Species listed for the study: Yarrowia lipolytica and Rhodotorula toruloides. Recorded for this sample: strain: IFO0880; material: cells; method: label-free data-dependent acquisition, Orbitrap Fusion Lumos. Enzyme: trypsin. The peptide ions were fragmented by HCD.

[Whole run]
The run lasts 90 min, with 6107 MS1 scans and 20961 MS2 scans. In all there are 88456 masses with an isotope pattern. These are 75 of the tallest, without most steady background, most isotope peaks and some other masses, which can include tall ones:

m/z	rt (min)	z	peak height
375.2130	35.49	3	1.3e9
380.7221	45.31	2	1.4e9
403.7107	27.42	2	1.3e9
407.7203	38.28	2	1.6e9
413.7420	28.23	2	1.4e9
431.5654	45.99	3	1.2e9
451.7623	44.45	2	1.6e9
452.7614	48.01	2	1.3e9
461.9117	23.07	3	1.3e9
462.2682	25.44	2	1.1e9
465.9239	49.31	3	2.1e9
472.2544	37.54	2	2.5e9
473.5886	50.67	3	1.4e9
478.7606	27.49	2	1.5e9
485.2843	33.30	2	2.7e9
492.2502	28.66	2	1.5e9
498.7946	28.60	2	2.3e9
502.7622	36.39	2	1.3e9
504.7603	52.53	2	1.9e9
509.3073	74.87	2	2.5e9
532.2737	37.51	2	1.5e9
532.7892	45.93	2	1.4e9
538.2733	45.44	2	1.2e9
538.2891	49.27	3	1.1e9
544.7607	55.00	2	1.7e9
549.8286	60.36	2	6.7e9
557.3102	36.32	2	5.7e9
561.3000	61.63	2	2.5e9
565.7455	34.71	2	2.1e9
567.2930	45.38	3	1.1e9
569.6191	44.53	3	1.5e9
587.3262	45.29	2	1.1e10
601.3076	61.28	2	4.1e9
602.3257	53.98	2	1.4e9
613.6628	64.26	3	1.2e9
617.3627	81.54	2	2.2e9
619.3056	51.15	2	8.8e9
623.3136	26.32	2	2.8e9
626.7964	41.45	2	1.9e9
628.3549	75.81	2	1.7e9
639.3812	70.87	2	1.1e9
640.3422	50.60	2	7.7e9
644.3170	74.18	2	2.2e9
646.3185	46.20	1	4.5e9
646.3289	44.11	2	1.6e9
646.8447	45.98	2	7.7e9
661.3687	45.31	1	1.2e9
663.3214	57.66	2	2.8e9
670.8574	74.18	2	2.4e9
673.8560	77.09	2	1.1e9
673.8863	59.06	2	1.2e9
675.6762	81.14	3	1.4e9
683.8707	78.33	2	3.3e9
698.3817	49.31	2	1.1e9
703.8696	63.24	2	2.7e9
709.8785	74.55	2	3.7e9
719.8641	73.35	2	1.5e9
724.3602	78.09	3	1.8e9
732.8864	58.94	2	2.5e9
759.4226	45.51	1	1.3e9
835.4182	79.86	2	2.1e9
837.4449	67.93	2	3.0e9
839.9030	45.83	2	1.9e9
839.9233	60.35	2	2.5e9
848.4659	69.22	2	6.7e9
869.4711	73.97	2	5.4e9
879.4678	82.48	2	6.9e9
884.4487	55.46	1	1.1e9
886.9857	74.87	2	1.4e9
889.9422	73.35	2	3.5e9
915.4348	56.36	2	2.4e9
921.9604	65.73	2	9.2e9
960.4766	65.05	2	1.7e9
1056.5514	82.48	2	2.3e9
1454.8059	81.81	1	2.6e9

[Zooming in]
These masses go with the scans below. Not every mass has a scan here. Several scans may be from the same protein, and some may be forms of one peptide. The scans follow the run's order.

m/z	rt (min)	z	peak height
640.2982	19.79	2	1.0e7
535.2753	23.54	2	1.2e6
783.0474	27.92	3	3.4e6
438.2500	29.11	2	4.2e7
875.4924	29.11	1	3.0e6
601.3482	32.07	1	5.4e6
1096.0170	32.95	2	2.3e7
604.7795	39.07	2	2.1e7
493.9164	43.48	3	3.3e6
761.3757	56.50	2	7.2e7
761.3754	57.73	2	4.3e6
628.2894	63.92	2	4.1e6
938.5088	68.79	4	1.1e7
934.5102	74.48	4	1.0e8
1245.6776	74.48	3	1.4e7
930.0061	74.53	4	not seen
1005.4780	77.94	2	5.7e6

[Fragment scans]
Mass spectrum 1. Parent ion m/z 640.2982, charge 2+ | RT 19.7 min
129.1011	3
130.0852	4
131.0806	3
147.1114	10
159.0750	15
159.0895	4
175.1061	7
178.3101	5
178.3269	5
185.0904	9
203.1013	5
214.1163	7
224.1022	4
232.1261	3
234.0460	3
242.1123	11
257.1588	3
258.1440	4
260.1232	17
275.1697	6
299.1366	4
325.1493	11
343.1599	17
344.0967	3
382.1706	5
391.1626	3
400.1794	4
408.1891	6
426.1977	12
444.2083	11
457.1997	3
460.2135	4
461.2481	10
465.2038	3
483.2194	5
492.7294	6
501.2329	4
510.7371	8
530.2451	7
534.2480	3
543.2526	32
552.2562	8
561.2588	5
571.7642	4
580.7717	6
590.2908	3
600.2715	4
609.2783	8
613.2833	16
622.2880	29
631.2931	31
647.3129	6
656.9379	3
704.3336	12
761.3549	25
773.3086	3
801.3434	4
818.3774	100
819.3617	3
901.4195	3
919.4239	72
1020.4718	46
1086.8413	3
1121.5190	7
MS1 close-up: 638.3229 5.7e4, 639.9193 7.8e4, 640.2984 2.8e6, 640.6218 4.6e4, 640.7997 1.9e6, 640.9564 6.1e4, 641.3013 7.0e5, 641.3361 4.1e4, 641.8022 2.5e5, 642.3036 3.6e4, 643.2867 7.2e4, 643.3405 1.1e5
Best hit: TGTTTGGGGEWQK [secure]
What each peak is:
* 129.1011 = y1-H2O
* 130.0852 = y1-NH3
* 131.0806 = a2
* 147.1114 = y1
* 159.0750 = b2
* 159.0895 = imm(W)
* 175.1061 = TT-CO internal
* 185.0904 = TT-H2O internal
* 203.1013 = TT internal
* 232.1261 = a3
* 242.1123 = b3-H2O
* 257.1588 = y2-H2O
* 258.1440 = y2-NH3
* 260.1232 = b3
* 275.1697 = y2
* 343.1599 = b4-H2O
* 444.2083 = b5-H2O
* 460.2135 = y9^2+
* 461.2481 = y3
* 501.2329 = b6-H2O
* 510.7371 = y10^2+
* 552.2562 = y11-H2O^2+
* 561.2588 = y11^2+
* 580.7717 = y12-H2O^2+
* 590.2908 = y4
* 631.2931 = precursor-H2O^2+
* 647.3129 = y5
* 704.3336 = y6
* 761.3549 = y7
* 801.3434 = b10-H2O
* 818.3774 = y8
* 901.4195 = y9-H2O
* 919.4239 = y9
* 1020.4718 = y10
* 1121.5190 = y11

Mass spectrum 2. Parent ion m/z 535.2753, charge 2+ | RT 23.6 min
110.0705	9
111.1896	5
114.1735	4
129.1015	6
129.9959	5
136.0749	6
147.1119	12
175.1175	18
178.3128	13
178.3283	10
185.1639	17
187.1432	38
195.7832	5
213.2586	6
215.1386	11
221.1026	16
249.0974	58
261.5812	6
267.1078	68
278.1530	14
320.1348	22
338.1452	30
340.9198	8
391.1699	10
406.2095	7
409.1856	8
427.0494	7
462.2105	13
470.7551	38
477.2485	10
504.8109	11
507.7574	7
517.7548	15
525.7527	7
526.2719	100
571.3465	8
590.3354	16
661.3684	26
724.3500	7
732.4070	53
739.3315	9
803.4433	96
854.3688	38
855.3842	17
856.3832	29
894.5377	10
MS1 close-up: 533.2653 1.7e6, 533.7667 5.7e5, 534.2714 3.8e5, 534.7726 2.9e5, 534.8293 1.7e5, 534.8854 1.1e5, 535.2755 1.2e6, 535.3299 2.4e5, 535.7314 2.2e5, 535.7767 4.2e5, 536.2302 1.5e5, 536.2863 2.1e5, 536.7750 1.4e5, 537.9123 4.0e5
Best hit: EHAAALAQMK [secure]
What each peak is:
* 110.0705 = imm(H)
* 129.1015 = y1-H2O
* 147.1119 = y1
* 249.0974 = b2-H2O
* 267.1078 = b2
* 278.1530 = y2
* 320.1348 = b3-H2O
* 338.1452 = b3
* 391.1699 = b4-H2O
* 406.2095 = y3
* 409.1856 = b4
* 462.2105 = b5-H2O
* 470.7551 = y9^2+
* 477.2485 = y4
* 526.2719 = precursor-H2O^2+
* 590.3354 = y5
* 661.3684 = y6
* 732.4070 = y7
* 803.4433 = y8

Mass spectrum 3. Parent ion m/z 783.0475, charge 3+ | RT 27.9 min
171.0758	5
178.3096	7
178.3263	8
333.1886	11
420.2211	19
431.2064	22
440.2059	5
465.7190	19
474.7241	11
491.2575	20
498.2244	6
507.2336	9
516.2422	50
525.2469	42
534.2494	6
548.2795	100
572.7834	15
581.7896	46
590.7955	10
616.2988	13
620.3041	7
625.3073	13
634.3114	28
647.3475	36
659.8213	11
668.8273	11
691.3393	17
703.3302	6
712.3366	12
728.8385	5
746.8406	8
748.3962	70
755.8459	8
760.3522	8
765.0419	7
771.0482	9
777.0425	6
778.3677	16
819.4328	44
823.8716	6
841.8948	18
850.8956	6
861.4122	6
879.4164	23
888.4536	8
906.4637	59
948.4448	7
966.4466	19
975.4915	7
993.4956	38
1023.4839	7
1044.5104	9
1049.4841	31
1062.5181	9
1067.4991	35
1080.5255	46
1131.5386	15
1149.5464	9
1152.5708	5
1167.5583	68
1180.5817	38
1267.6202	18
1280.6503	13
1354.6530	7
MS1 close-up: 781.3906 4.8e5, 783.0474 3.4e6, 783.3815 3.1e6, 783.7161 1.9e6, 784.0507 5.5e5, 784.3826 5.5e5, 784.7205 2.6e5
Best hit: RTTSSSASTSTLSSSSATVGASSAR [secure]
What each peak is:
* 333.1886 = y3
* 420.2211 = y4
* 431.2064 = b9-H2O^2+
* 474.7241 = b10-H2O^2+
* 491.2575 = y5
* 516.2422 = b5-NH3
* 525.2469 = b11-H2O^2+
* 534.2494 = b11^2+
* 548.2795 = y6
* 581.7896 = b12-H2O^2+
* 590.7955 = b12^2+
* 620.3041 = b6
* 625.3073 = b13-H2O^2+
* 634.3114 = b13^2+
* 647.3475 = y7
* 668.8273 = b14-H2O^2+
* 691.3393 = b7
* 712.3366 = b15-H2O^2+
* 748.3962 = y8
* 755.8459 = b16-H2O^2+
* 760.3522 = b8-H2O
* 777.0425 = precursor-H2O^3+
* 778.3677 = b8
* 819.4328 = y9
* 841.8948 = b18-H2O^2+
* 850.8956 = b18^2+
* 861.4122 = b9-H2O
* 879.4164 = b9
* 888.4536 = y10-H2O
* 906.4637 = y10
* 948.4448 = b10-H2O
* 966.4466 = b10
* 975.4915 = y11-H2O
* 993.4956 = y11
* 1049.4841 = b11-H2O
* 1062.5181 = y12-H2O
* 1067.4991 = b11
* 1080.5255 = y12
* 1149.5464 = y13-H2O
* 1167.5583 = y13
* 1180.5817 = b12
* 1267.6202 = b13
* 1280.6503 = y14
* 1354.6530 = b14

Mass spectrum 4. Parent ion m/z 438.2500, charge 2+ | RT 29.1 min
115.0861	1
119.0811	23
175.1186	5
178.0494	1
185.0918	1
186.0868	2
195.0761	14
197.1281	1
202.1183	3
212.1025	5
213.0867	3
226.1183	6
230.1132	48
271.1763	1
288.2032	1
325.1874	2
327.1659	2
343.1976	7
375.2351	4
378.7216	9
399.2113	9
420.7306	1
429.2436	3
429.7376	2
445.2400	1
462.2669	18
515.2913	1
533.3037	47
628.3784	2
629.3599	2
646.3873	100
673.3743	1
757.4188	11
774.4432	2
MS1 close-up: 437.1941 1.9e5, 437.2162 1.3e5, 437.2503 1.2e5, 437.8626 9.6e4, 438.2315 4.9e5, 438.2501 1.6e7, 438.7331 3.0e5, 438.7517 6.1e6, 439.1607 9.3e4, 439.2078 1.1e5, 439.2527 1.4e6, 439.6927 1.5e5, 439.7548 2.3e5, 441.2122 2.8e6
Best hit: TQLASSLR [secure]
What each peak is:
* 175.1186 = y1
* 202.1183 = a2
* 212.1025 = b2-H2O
* 213.0867 = b2-NH3
* 230.1132 = b2
* 271.1763 = y2-NH3
* 288.2032 = y2
* 325.1874 = b3-H2O
* 343.1976 = b3
* 375.2351 = y3
* 378.7216 = y7-H2O^2+
* 429.2436 = precursor-H2O^2+
* 429.7376 = precursor-NH3^2+
* 445.2400 = y4-NH3
* 462.2669 = y4
* 515.2913 = y5-H2O
* 533.3037 = y5
* 628.3784 = y6-H2O
* 629.3599 = y6-NH3
* 646.3873 = y6
* 757.4188 = y7-NH3
* 774.4432 = y7

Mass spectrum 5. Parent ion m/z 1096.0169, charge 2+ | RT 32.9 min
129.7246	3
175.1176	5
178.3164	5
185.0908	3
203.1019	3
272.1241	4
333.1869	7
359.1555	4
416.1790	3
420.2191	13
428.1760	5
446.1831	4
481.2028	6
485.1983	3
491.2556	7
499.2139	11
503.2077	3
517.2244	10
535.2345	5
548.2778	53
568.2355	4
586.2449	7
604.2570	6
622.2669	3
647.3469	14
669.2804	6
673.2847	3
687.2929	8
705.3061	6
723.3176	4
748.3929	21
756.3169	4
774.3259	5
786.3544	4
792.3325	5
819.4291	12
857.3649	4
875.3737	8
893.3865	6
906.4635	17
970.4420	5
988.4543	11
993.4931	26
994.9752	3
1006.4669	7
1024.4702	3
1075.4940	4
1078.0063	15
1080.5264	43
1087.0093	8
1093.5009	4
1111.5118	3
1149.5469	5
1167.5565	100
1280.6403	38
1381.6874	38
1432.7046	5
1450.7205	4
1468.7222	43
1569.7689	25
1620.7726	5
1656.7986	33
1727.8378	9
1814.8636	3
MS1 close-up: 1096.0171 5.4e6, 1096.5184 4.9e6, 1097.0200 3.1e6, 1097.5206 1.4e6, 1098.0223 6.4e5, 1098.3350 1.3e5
Compared with scan 3, the neutral mass is about 156.10 Da lighter. Shared peaks include that scan's y7, y8, y9, y10, y11, y12, y13 and y14. Shifted by that mass: scan 3's b7 to 535.2345 (b6 here), b8 to 622.2669 (b7 here), b9 to 723.3176 (b8 here), b12 to 1024.4702 (b11 here), b13 to 1111.5118 (b12 here).
Best hit: TTSSSASTSTLSSSSATVGASSAR [secure]
What each peak is:
* 175.1176 = y1
* 185.0908 = b2-H2O
* 203.1019 = b2
* 272.1241 = b3-H2O
* 333.1869 = y3
* 359.1555 = b4-H2O
* 420.2191 = y4
* 446.1831 = b5-H2O
* 491.2556 = y5
* 517.2244 = b6-H2O
* 535.2345 = b6
* 548.2778 = y6
* 604.2570 = b7-H2O
* 622.2669 = b7
* 647.3469 = y7
* 705.3061 = b8-H2O
* 723.3176 = b8
* 748.3929 = y8
* 792.3325 = b9-H2O
* 819.4291 = y9
* 893.3865 = b10-H2O
* 906.4635 = y10
* 993.4931 = y11
* 994.9752 = y22^2+
* 1006.4669 = b11-H2O
* 1024.4702 = b11
* 1080.5264 = y12
* 1087.0093 = precursor-H2O^2+
* 1093.5009 = b12-H2O
* 1111.5118 = b12
* 1149.5469 = y13-H2O
* 1167.5565 = y13
* 1280.6403 = y14
* 1381.6874 = y15
* 1450.7205 = y16-H2O
* 1468.7222 = y16
* 1569.7689 = y17
* 1656.7986 = y18
* 1727.8378 = y19
* 1814.8636 = y20

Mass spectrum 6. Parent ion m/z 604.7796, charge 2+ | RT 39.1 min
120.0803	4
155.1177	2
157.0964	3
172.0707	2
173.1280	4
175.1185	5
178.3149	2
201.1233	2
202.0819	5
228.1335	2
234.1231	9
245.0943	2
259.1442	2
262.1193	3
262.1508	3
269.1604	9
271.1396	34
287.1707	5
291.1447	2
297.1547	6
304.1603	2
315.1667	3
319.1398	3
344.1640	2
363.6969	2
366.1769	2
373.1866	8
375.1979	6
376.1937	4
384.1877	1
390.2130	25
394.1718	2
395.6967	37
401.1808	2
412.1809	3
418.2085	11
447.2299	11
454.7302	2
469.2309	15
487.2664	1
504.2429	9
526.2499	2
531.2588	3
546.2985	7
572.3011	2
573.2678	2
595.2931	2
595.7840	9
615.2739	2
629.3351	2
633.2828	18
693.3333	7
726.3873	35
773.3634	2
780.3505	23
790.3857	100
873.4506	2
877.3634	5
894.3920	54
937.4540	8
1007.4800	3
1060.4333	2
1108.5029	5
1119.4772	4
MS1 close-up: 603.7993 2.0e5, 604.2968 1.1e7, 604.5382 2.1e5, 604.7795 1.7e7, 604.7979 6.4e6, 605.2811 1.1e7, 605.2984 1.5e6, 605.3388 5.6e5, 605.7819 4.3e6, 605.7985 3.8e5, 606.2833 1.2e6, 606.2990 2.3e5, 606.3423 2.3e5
Best hit: GGSINFEEAER [secure]
What each peak is:
* 120.0803 = imm(F)
* 175.1185 = y1
* 202.0819 = b3
* 287.1707 = a4
* 297.1547 = b4-H2O
* 304.1603 = y2
* 315.1667 = b4
* 375.1979 = y3
* 412.1809 = b5-NH3
* 504.2429 = y4
* 615.2739 = y5-H2O
* 633.2828 = y5
* 780.3505 = y6
* 877.3634 = y7-NH3
* 894.3920 = y7
* 1007.4800 = y8
Likely co-fragmented peptide: VGNFPM(+15.99)VANSR, 2+, precursor 604.30. Ions: b2 157.0964, y2 262.1508, b3 271.1396, y3 376.1937, b4 418.2085, y4 447.2299, y5 546.2985, y6 693.3333, y7 790.3857, y8 937.4540

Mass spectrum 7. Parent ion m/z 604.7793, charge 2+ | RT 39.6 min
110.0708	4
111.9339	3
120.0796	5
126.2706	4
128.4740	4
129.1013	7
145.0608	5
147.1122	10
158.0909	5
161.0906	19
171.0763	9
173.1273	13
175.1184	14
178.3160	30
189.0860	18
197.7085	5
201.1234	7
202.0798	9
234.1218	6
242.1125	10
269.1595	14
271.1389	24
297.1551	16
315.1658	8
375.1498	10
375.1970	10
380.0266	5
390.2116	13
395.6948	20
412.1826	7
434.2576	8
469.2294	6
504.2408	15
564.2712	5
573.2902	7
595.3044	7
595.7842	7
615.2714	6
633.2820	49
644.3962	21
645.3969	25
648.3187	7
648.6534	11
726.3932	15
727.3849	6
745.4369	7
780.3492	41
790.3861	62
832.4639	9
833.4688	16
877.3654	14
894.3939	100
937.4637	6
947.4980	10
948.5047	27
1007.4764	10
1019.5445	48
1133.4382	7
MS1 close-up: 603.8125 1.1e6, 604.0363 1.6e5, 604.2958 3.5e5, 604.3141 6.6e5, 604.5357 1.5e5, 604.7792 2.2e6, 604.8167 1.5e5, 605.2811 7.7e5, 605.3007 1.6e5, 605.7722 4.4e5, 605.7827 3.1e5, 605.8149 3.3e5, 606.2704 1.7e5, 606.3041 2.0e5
Same precursor as scan 6 and at about the same time. The peaks in common include that scan's b4, y1, y3, y4, y5, y6, y7 and y8.
Best hit: GGSINFEEAER [secure]
What each peak is:
* 120.0796 = imm(F)
* 158.0909 = y1-NH3
* 175.1184 = y1
* 202.0798 = b3
* 297.1551 = b4-H2O
* 315.1658 = b4
* 375.1970 = y3
* 412.1826 = b5-NH3
* 504.2408 = y4
* 615.2714 = y5-H2O
* 633.2820 = y5
* 780.3492 = y6
* 877.3654 = y7-NH3
* 894.3939 = y7
* 1007.4764 = y8

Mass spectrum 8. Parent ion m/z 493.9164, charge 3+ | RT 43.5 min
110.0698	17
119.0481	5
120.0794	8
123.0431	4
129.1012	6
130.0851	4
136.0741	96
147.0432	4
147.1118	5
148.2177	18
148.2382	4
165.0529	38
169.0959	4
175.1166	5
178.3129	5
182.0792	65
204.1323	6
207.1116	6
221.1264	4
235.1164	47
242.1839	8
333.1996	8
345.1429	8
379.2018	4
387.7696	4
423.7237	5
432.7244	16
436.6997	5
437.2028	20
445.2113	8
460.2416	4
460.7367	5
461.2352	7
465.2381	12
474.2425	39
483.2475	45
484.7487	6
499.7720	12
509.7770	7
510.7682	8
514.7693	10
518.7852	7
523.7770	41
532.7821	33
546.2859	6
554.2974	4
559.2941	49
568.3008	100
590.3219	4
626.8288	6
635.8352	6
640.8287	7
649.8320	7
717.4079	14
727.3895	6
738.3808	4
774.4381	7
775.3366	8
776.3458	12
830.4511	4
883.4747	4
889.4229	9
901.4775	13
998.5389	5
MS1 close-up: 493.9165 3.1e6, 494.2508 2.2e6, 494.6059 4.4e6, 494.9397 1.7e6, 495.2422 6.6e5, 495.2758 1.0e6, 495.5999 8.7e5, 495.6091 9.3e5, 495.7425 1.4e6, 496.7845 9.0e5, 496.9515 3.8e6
Best hit: HPHELLHTVAYY [secure]
What each peak is:
* 110.0698 = imm(H)
* 136.0741 = imm(Y)
* 182.0792 = y1
* 235.1164 = b2
* 345.1429 = y2
* 423.7237 = b7-H2O^2+
* 432.7244 = b7^2+
* 474.2425 = b8-H2O^2+
* 483.2475 = b8^2+
* 523.7770 = b9-H2O^2+
* 532.7821 = b9^2+
* 559.2941 = b10-H2O^2+
* 568.3008 = b10^2+
* 590.3219 = PHELL internal
* 640.8287 = b11-H2O^2+
* 649.8320 = b11^2+
* 727.3895 = b6

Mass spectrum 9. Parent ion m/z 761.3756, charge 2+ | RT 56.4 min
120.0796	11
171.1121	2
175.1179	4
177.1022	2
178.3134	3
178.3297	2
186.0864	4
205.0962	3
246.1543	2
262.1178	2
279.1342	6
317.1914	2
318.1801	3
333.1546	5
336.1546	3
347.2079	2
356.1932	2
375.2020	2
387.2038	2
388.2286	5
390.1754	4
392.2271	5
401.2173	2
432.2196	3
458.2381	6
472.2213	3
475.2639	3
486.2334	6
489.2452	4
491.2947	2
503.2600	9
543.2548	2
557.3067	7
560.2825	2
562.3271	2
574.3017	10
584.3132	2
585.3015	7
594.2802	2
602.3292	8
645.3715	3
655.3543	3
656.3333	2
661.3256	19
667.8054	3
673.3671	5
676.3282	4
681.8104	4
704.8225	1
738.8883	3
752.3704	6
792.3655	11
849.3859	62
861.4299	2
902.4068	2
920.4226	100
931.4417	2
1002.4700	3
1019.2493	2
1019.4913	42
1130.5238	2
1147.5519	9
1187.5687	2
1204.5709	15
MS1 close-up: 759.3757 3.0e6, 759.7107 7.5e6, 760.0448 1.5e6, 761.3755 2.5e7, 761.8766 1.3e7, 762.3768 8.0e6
Best hit: LGFGQVAGMSGEAAAR [secure]
What each peak is:
* 120.0796 = imm(F)
* 171.1121 = b2
* 175.1179 = y1
* 177.1022 = GF-CO internal
* 186.0864 = GQ internal
* 205.0962 = GF internal
* 246.1543 = y2
* 262.1178 = GFG internal
* 317.1914 = y3
* 318.1801 = b3
* 333.1546 = FGQ internal
* 347.2079 = a4
* 356.1932 = GQVA internal
* 375.2020 = b4
* 388.2286 = y4
* 390.1754 = GFGQ internal
* 432.2196 = FGQV internal
* 475.2639 = a5
* 486.2334 = b5-NH3
* 503.2600 = b5
* 584.3132 = b6-H2O
* 585.3015 = b6-NH3
* 594.2802 = y13-NH3^2+
* 602.3292 = b6
* 645.3715 = a7
* 655.3543 = b7-H2O
* 656.3333 = b7-NH3
* 661.3256 = y7
* 667.8054 = y14-NH3^2+
* 673.3671 = b7
* 676.3282 = y14^2+
* 752.3704 = precursor-H2O^2+
* 792.3655 = y8
* 849.3859 = y9
* 861.4299 = b9
* 902.4068 = y10-H2O
* 920.4226 = y10
* 931.4417 = b10-NH3
* 1002.4700 = y11-NH3
* 1019.4913 = y11
* 1130.5238 = y12-NH3
* 1147.5519 = y12
* 1204.5709 = y13

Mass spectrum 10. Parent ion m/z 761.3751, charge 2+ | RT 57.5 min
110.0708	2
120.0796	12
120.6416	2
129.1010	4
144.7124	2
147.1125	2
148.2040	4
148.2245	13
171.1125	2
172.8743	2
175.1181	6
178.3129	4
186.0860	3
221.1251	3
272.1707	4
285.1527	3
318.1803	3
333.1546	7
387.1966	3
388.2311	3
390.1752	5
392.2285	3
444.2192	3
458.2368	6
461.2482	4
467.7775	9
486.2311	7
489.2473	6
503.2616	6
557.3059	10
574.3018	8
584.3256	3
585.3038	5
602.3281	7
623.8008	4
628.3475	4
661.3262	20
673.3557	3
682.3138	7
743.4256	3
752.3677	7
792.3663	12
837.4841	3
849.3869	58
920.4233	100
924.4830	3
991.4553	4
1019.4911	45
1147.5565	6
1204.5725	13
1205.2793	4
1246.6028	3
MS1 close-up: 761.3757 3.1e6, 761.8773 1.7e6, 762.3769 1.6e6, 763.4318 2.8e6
Same precursor as scan 9. Recurring here: that scan's y4, y7, y8, y9, y10, y11, y12 and y13.
Best hit: LGFGQVAGMSGEAAAR [secure]
What each peak is:
* 120.0796 = imm(F)
* 171.1125 = b2
* 175.1181 = y1
* 186.0860 = GQ internal
* 285.1527 = GQV internal
* 318.1803 = b3
* 333.1546 = FGQ internal
* 388.2311 = y4
* 390.1752 = GFGQ internal
* 486.2311 = b5-NH3
* 503.2616 = b5
* 585.3038 = b6-NH3
* 602.3281 = b6
* 661.3262 = y7
* 752.3677 = precursor-H2O^2+
* 792.3663 = y8
* 849.3869 = y9
* 920.4233 = y10
* 1019.4911 = y11
* 1147.5565 = y12
* 1204.5725 = y13

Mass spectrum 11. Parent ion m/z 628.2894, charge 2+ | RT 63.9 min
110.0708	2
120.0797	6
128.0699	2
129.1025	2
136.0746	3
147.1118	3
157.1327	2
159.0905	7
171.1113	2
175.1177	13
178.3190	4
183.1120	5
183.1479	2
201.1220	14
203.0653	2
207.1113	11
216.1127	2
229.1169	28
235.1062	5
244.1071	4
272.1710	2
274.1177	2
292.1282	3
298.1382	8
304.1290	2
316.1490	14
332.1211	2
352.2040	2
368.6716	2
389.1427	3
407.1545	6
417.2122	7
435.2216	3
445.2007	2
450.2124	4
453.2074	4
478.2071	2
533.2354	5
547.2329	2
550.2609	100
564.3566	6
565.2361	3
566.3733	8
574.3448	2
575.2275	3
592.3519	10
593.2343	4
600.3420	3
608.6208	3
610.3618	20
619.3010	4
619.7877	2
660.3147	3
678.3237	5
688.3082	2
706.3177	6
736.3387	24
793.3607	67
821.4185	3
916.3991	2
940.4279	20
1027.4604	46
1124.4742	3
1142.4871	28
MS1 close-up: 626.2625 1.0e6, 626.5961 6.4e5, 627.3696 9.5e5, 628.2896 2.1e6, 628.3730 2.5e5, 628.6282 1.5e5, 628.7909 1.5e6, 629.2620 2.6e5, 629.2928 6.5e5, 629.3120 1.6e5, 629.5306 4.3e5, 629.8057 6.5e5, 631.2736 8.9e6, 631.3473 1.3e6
Best hit: IDSFGWPYDR [secure]
What each peak is:
* 120.0797 = imm(F)
* 136.0746 = imm(Y)
* 159.0905 = imm(W)
* 175.1177 = y1
* 201.1220 = a2
* 203.0653 = DS internal
* 207.1113 = SF-CO internal
* 216.1127 = GW-CO internal
* 229.1169 = b2
* 235.1062 = SF internal
* 244.1071 = GW internal
* 274.1177 = SFG-H2O internal
* 292.1282 = SFG internal
* 298.1382 = b3-H2O
* 316.1490 = b3
* 368.6716 = y5^2+
* 407.1545 = DSFG internal
* 453.2074 = y3
* 478.2071 = SFGW internal
* 533.2354 = y4-NH3
* 550.2609 = y4
* 678.3237 = a6
* 688.3082 = b6-H2O
* 706.3177 = b6
* 736.3387 = y5
* 793.3607 = y6
* 940.4279 = y7
* 1027.4604 = y8
* 1124.4742 = y9-H2O
* 1142.4871 = y9

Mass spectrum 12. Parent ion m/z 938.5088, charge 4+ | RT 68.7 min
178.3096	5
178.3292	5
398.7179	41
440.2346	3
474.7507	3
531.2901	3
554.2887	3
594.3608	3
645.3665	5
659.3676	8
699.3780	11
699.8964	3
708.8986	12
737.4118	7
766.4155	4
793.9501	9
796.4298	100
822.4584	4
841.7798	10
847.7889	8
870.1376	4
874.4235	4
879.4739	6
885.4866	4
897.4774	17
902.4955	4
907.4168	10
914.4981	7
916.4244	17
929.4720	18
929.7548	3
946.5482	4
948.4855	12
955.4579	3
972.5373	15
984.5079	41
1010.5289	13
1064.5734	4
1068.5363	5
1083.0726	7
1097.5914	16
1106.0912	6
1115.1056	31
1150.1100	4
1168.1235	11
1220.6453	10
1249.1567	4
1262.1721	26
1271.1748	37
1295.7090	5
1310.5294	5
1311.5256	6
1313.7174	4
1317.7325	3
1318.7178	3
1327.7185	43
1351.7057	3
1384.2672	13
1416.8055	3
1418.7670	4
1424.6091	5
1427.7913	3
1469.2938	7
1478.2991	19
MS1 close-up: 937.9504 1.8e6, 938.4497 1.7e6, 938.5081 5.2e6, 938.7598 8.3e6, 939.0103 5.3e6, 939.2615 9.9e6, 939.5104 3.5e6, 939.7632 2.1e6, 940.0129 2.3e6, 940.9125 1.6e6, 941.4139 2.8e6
Best hit: KPLSPAPAM(+15.99)TPPLVGLGGSRPSTPGGTLLSTPPATSAPR [secure]
What each peak is:
* 398.7179 = y8^2+
* 440.2346 = y9-H2O^2+
* 531.2901 = y5
* 554.2887 = b11^2+
* 594.3608 = b6
* 659.3676 = b13^2+
* 699.3780 = y7
* 699.8964 = b14-H2O^2+
* 708.8986 = b14^2+
* 737.4118 = b15^2+
* 793.9501 = b16^2+
* 796.4298 = y8
* 822.4584 = b17^2+
* 847.7889 = b27^3+
* 879.4739 = y9-H2O
* 885.4866 = b28^3+
* 897.4774 = y9
* 914.4981 = y29^3+
* 972.5373 = b20^2+
* 984.5079 = y10
* 1010.5289 = b10
* 1064.5734 = b22^2+
* 1083.0726 = y23^2+
* 1097.5914 = y11
* 1106.0912 = b23-H2O^2+
* 1115.1056 = b23^2+
* 1168.1235 = y25^2+
* 1220.6453 = b26^2+
* 1262.1721 = b27-H2O^2+
* 1271.1748 = b27^2+
* 1313.7174 = y28-H2O^2+
* 1317.7325 = b13
* 1318.7178 = b28-H2O^2+
* 1327.7185 = b28^2+
* 1351.7057 = y14-NH3
* 1384.2672 = b29^2+
* 1416.8055 = b14
* 1418.7670 = b30-H2O^2+
* 1427.7913 = b30^2+
* 1469.2938 = b31-H2O^2+
* 1478.2991 = b31^2+

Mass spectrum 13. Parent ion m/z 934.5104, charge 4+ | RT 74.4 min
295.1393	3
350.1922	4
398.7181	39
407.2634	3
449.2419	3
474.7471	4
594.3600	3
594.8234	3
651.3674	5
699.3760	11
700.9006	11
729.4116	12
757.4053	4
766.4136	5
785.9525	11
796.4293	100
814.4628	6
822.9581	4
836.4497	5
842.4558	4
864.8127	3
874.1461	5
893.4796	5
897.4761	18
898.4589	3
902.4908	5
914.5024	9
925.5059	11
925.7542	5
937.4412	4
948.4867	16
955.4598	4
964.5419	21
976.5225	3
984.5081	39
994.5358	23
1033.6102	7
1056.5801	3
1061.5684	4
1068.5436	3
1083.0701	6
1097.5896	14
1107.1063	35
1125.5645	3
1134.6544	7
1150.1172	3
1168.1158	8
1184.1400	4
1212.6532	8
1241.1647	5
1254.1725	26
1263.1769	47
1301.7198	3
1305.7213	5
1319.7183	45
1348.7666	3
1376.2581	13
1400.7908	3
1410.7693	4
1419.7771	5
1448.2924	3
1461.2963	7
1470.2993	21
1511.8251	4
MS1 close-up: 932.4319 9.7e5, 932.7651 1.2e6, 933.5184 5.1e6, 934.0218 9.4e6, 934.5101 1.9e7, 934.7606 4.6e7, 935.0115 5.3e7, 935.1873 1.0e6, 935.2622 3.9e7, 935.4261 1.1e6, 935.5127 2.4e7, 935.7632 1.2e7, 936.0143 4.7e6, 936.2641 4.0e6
Against scan 12, this peptide measures about 15.99 Da lighter. Recurring here: scan 12's y8, y8^2+, y9, y10, y11, y23^2+, y25^2+ and y29^3+. Shifted by that mass, divided by the ion's charge: scan 12's b10 to 994.5358, b13 to 1301.7198, b13^2+ to 651.3674, b14 to 1400.7908, b14^2+ to 700.9006.
Best hit: KPLSPAPAMTPPLVGLGGSRPSTPGGTLLSTPPATSAPR [secure]
What each peak is:
* 350.1922 = y7^2+
* 398.7181 = y8^2+
* 407.2634 = PPLV internal
* 449.2419 = y9^2+
* 594.3600 = b6
* 594.8234 = b12^2+
* 651.3674 = b13^2+
* 699.3760 = y7
* 700.9006 = b14^2+
* 729.4116 = b15^2+
* 785.9525 = b16^2+
* 796.4293 = y8
* 814.4628 = b17^2+
* 842.4558 = b27^3+
* 897.4761 = y9
* 902.4908 = y38^4+
* 914.5024 = y29^3+
* 964.5419 = b20^2+
* 976.5225 = b10-H2O
* 984.5081 = y10
* 994.5358 = b10
* 1056.5801 = b22^2+
* 1083.0701 = y23^2+
* 1097.5896 = y11
* 1107.1063 = b23^2+
* 1168.1158 = y25^2+
* 1184.1400 = b25^2+
* 1212.6532 = b26^2+
* 1254.1725 = b27-H2O^2+
* 1263.1769 = b27^2+
* 1301.7198 = b13
* 1319.7183 = b28^2+
* 1376.2581 = b29^2+
* 1400.7908 = b14
* 1410.7693 = b30-H2O^2+
* 1419.7771 = b30^2+
* 1461.2963 = b31-H2O^2+
* 1470.2993 = b31^2+

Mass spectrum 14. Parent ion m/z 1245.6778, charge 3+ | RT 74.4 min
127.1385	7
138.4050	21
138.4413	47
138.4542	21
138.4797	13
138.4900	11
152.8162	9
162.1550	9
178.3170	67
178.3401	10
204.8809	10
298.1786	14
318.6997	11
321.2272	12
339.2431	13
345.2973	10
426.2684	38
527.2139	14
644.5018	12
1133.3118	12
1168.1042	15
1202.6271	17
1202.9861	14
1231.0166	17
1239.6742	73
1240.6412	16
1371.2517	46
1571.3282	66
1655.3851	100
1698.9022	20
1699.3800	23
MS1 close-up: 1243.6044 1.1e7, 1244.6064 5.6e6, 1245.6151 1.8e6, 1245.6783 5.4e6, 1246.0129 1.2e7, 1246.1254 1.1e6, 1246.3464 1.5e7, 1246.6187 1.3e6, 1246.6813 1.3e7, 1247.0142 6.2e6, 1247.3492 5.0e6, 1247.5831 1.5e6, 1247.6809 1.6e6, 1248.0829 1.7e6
Best hit: KPLSPAPAMTPPLVGLGGSRPSTPGGTLLSTPPATSAPR [uncertain]
What each peak is:
* 298.1786 = PLS internal
* 321.2272 = b3-H2O
* 339.2431 = b3
* 426.2684 = b4
* 1168.1042 = y25^2+
* 1202.9861 = y38^3+
* 1239.6742 = precursor-H2O^3+
* 1371.2517 = y29^2+
* 1571.3282 = y33^2+
* 1655.3851 = y35^2+
* 1698.9022 = y36^2+

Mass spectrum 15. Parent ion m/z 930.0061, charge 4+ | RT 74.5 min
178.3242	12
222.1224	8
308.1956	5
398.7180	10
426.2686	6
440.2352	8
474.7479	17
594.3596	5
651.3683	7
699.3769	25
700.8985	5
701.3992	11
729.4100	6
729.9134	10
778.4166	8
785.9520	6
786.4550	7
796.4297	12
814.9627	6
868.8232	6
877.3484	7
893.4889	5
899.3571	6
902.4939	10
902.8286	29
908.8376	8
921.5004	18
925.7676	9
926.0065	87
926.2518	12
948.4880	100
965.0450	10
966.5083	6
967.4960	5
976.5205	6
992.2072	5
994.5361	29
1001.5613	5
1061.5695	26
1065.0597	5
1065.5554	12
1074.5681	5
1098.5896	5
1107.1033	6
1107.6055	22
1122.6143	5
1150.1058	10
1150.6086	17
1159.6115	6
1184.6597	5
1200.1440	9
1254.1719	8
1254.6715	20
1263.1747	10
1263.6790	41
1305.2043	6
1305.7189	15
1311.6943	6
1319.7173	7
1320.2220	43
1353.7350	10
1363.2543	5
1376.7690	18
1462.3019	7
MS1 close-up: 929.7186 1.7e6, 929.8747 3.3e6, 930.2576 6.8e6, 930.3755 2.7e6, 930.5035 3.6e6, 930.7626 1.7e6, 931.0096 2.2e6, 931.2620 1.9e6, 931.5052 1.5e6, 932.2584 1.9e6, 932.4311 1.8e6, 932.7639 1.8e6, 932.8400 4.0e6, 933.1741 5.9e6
Best hit: KPLSPAPAMTPPLVGLGGSRPSTPGGTLLST(-18.01)PPATSAPR [outside chance]; else KPLSPAPAMTPPLVGLGGSRPSTPGGTLLS(-18.01)TPPATSAPR [outside chance]
Too few site-determining ions to place the modification firmly.
What each peak is, assuming the first:
* 308.1956 = PPL internal
* 398.7180 = y8^2+
* 426.2686 = b4
* 440.2352 = y9^2+
* 474.7479 = y10-H2O^2+
* 594.3596 = b6
* 651.3683 = b13^2+
* 699.3769 = y7
* 700.8985 = b14^2+
* 729.4100 = b15^2+
* 729.9134 = b15^2+ isotope
* 778.4166 = y8-H2O
* 785.9520 = b16^2+
* 786.4550 = b16^2+ isotope
* 796.4297 = y8
* 893.4889 = b9
* 948.4880 = y10-H2O
* 976.5205 = b10-H2O
* 994.5361 = b10
* 1061.5695 = y11-H2O
* 1065.0597 = y23-H2O^2+
* 1065.5554 = y23-H2O^2+ isotope
* 1074.5681 = b11-NH3
* 1098.5896 = b23-NH3^2+
* 1107.1033 = b23^2+
* 1150.1058 = y25-H2O^2+
* 1150.6086 = y25-NH3^2+
* 1200.1440 = y26-NH3^2+
* 1254.1719 = b27-H2O^2+
* 1254.6715 = b27-NH3^2+
* 1263.1747 = b27^2+
* 1305.2043 = y28-NH3^2+
* 1319.7173 = b28^2+
* 1353.7350 = y29-NH3^2+

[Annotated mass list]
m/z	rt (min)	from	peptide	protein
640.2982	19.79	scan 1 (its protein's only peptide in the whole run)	TGTTTGGGGEWQK	Programmed cell death protein 2, C-terminal putative domain-domain containing protein (A0A2T0AJE9) (rests on one peptide)
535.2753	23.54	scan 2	EHAAALAQMK	protein-serine/threonine phosphatase (A0A0K3CFC5)
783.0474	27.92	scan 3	RTTSSSASTSTLSSSSATVGASSAR	Arf-GAP domain-containing protein (A0A2T0A198)
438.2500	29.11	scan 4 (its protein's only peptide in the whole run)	TQLASSLR	Proteasome subunit beta (A0A511KHY0) (rests on one peptide)
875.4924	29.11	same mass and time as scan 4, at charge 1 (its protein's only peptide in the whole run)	TQLASSLR	Proteasome subunit beta (A0A511KHY0) (rests on one peptide)
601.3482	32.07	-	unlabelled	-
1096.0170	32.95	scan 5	TTSSSASTSTLSSSSATVGASSAR	Arf-GAP domain-containing protein (A0A2T0A198)
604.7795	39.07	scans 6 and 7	GGSINFEEAER	Arf-GAP domain-containing protein (A0A2T0A198)
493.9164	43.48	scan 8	HPHELLHTVAYY	a variant or close relative of protein-serine/threonine phosphatase (A0A0K3CFC5)
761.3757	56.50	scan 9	LGFGQVAGMSGEAAAR	Arf-GAP domain-containing protein (A0A2T0A198)
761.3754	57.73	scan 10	LGFGQVAGMSGEAAAR	Arf-GAP domain-containing protein (A0A2T0A198)
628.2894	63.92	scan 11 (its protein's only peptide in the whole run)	IDSFGWPYDR	COQ6 (rests on one peptide)
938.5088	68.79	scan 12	KPLSPAPAM(+15.99)TPPLVGLGGSRPSTPGGTLLSTPPATSAPR	Arf-GAP domain-containing protein (A0A2T0A198)
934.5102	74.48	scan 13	KPLSPAPAMTPPLVGLGGSRPSTPGGTLLSTPPATSAPR	Arf-GAP domain-containing protein (A0A2T0A198)
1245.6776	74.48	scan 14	KPLSPAPAMTPPLVGLGGSRPSTPGGTLLSTPPATSAPR (uncertain)	Arf-GAP domain-containing protein (A0A2T0A198), if the peptide is right
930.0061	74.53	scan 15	KPLSPAPAMTPPLVGLGGSRPSTPGGTLLST(-18.01)PPATSAPR (only a guess)	Arf-GAP domain-containing protein (A0A2T0A198), if the peptide is right
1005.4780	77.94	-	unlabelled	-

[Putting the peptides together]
- Scans 2 and 8: 2 peptides of protein-serine/threonine phosphatase (FGENESH: predicted gene_6.441, A0A0K3CFC5) or of its close relatives.
- Scans 3, 5, 6, 7, 9, 10, 12 and 13: 5 peptides of Arf-GAP domain-containing protein (AAT19DRAFT_9902, A0A2T0A198). These scans cover residues 170-208, 233-257, 270-280 and 356-371 of its 510 residues. Scans 14 and 15 may belong here too.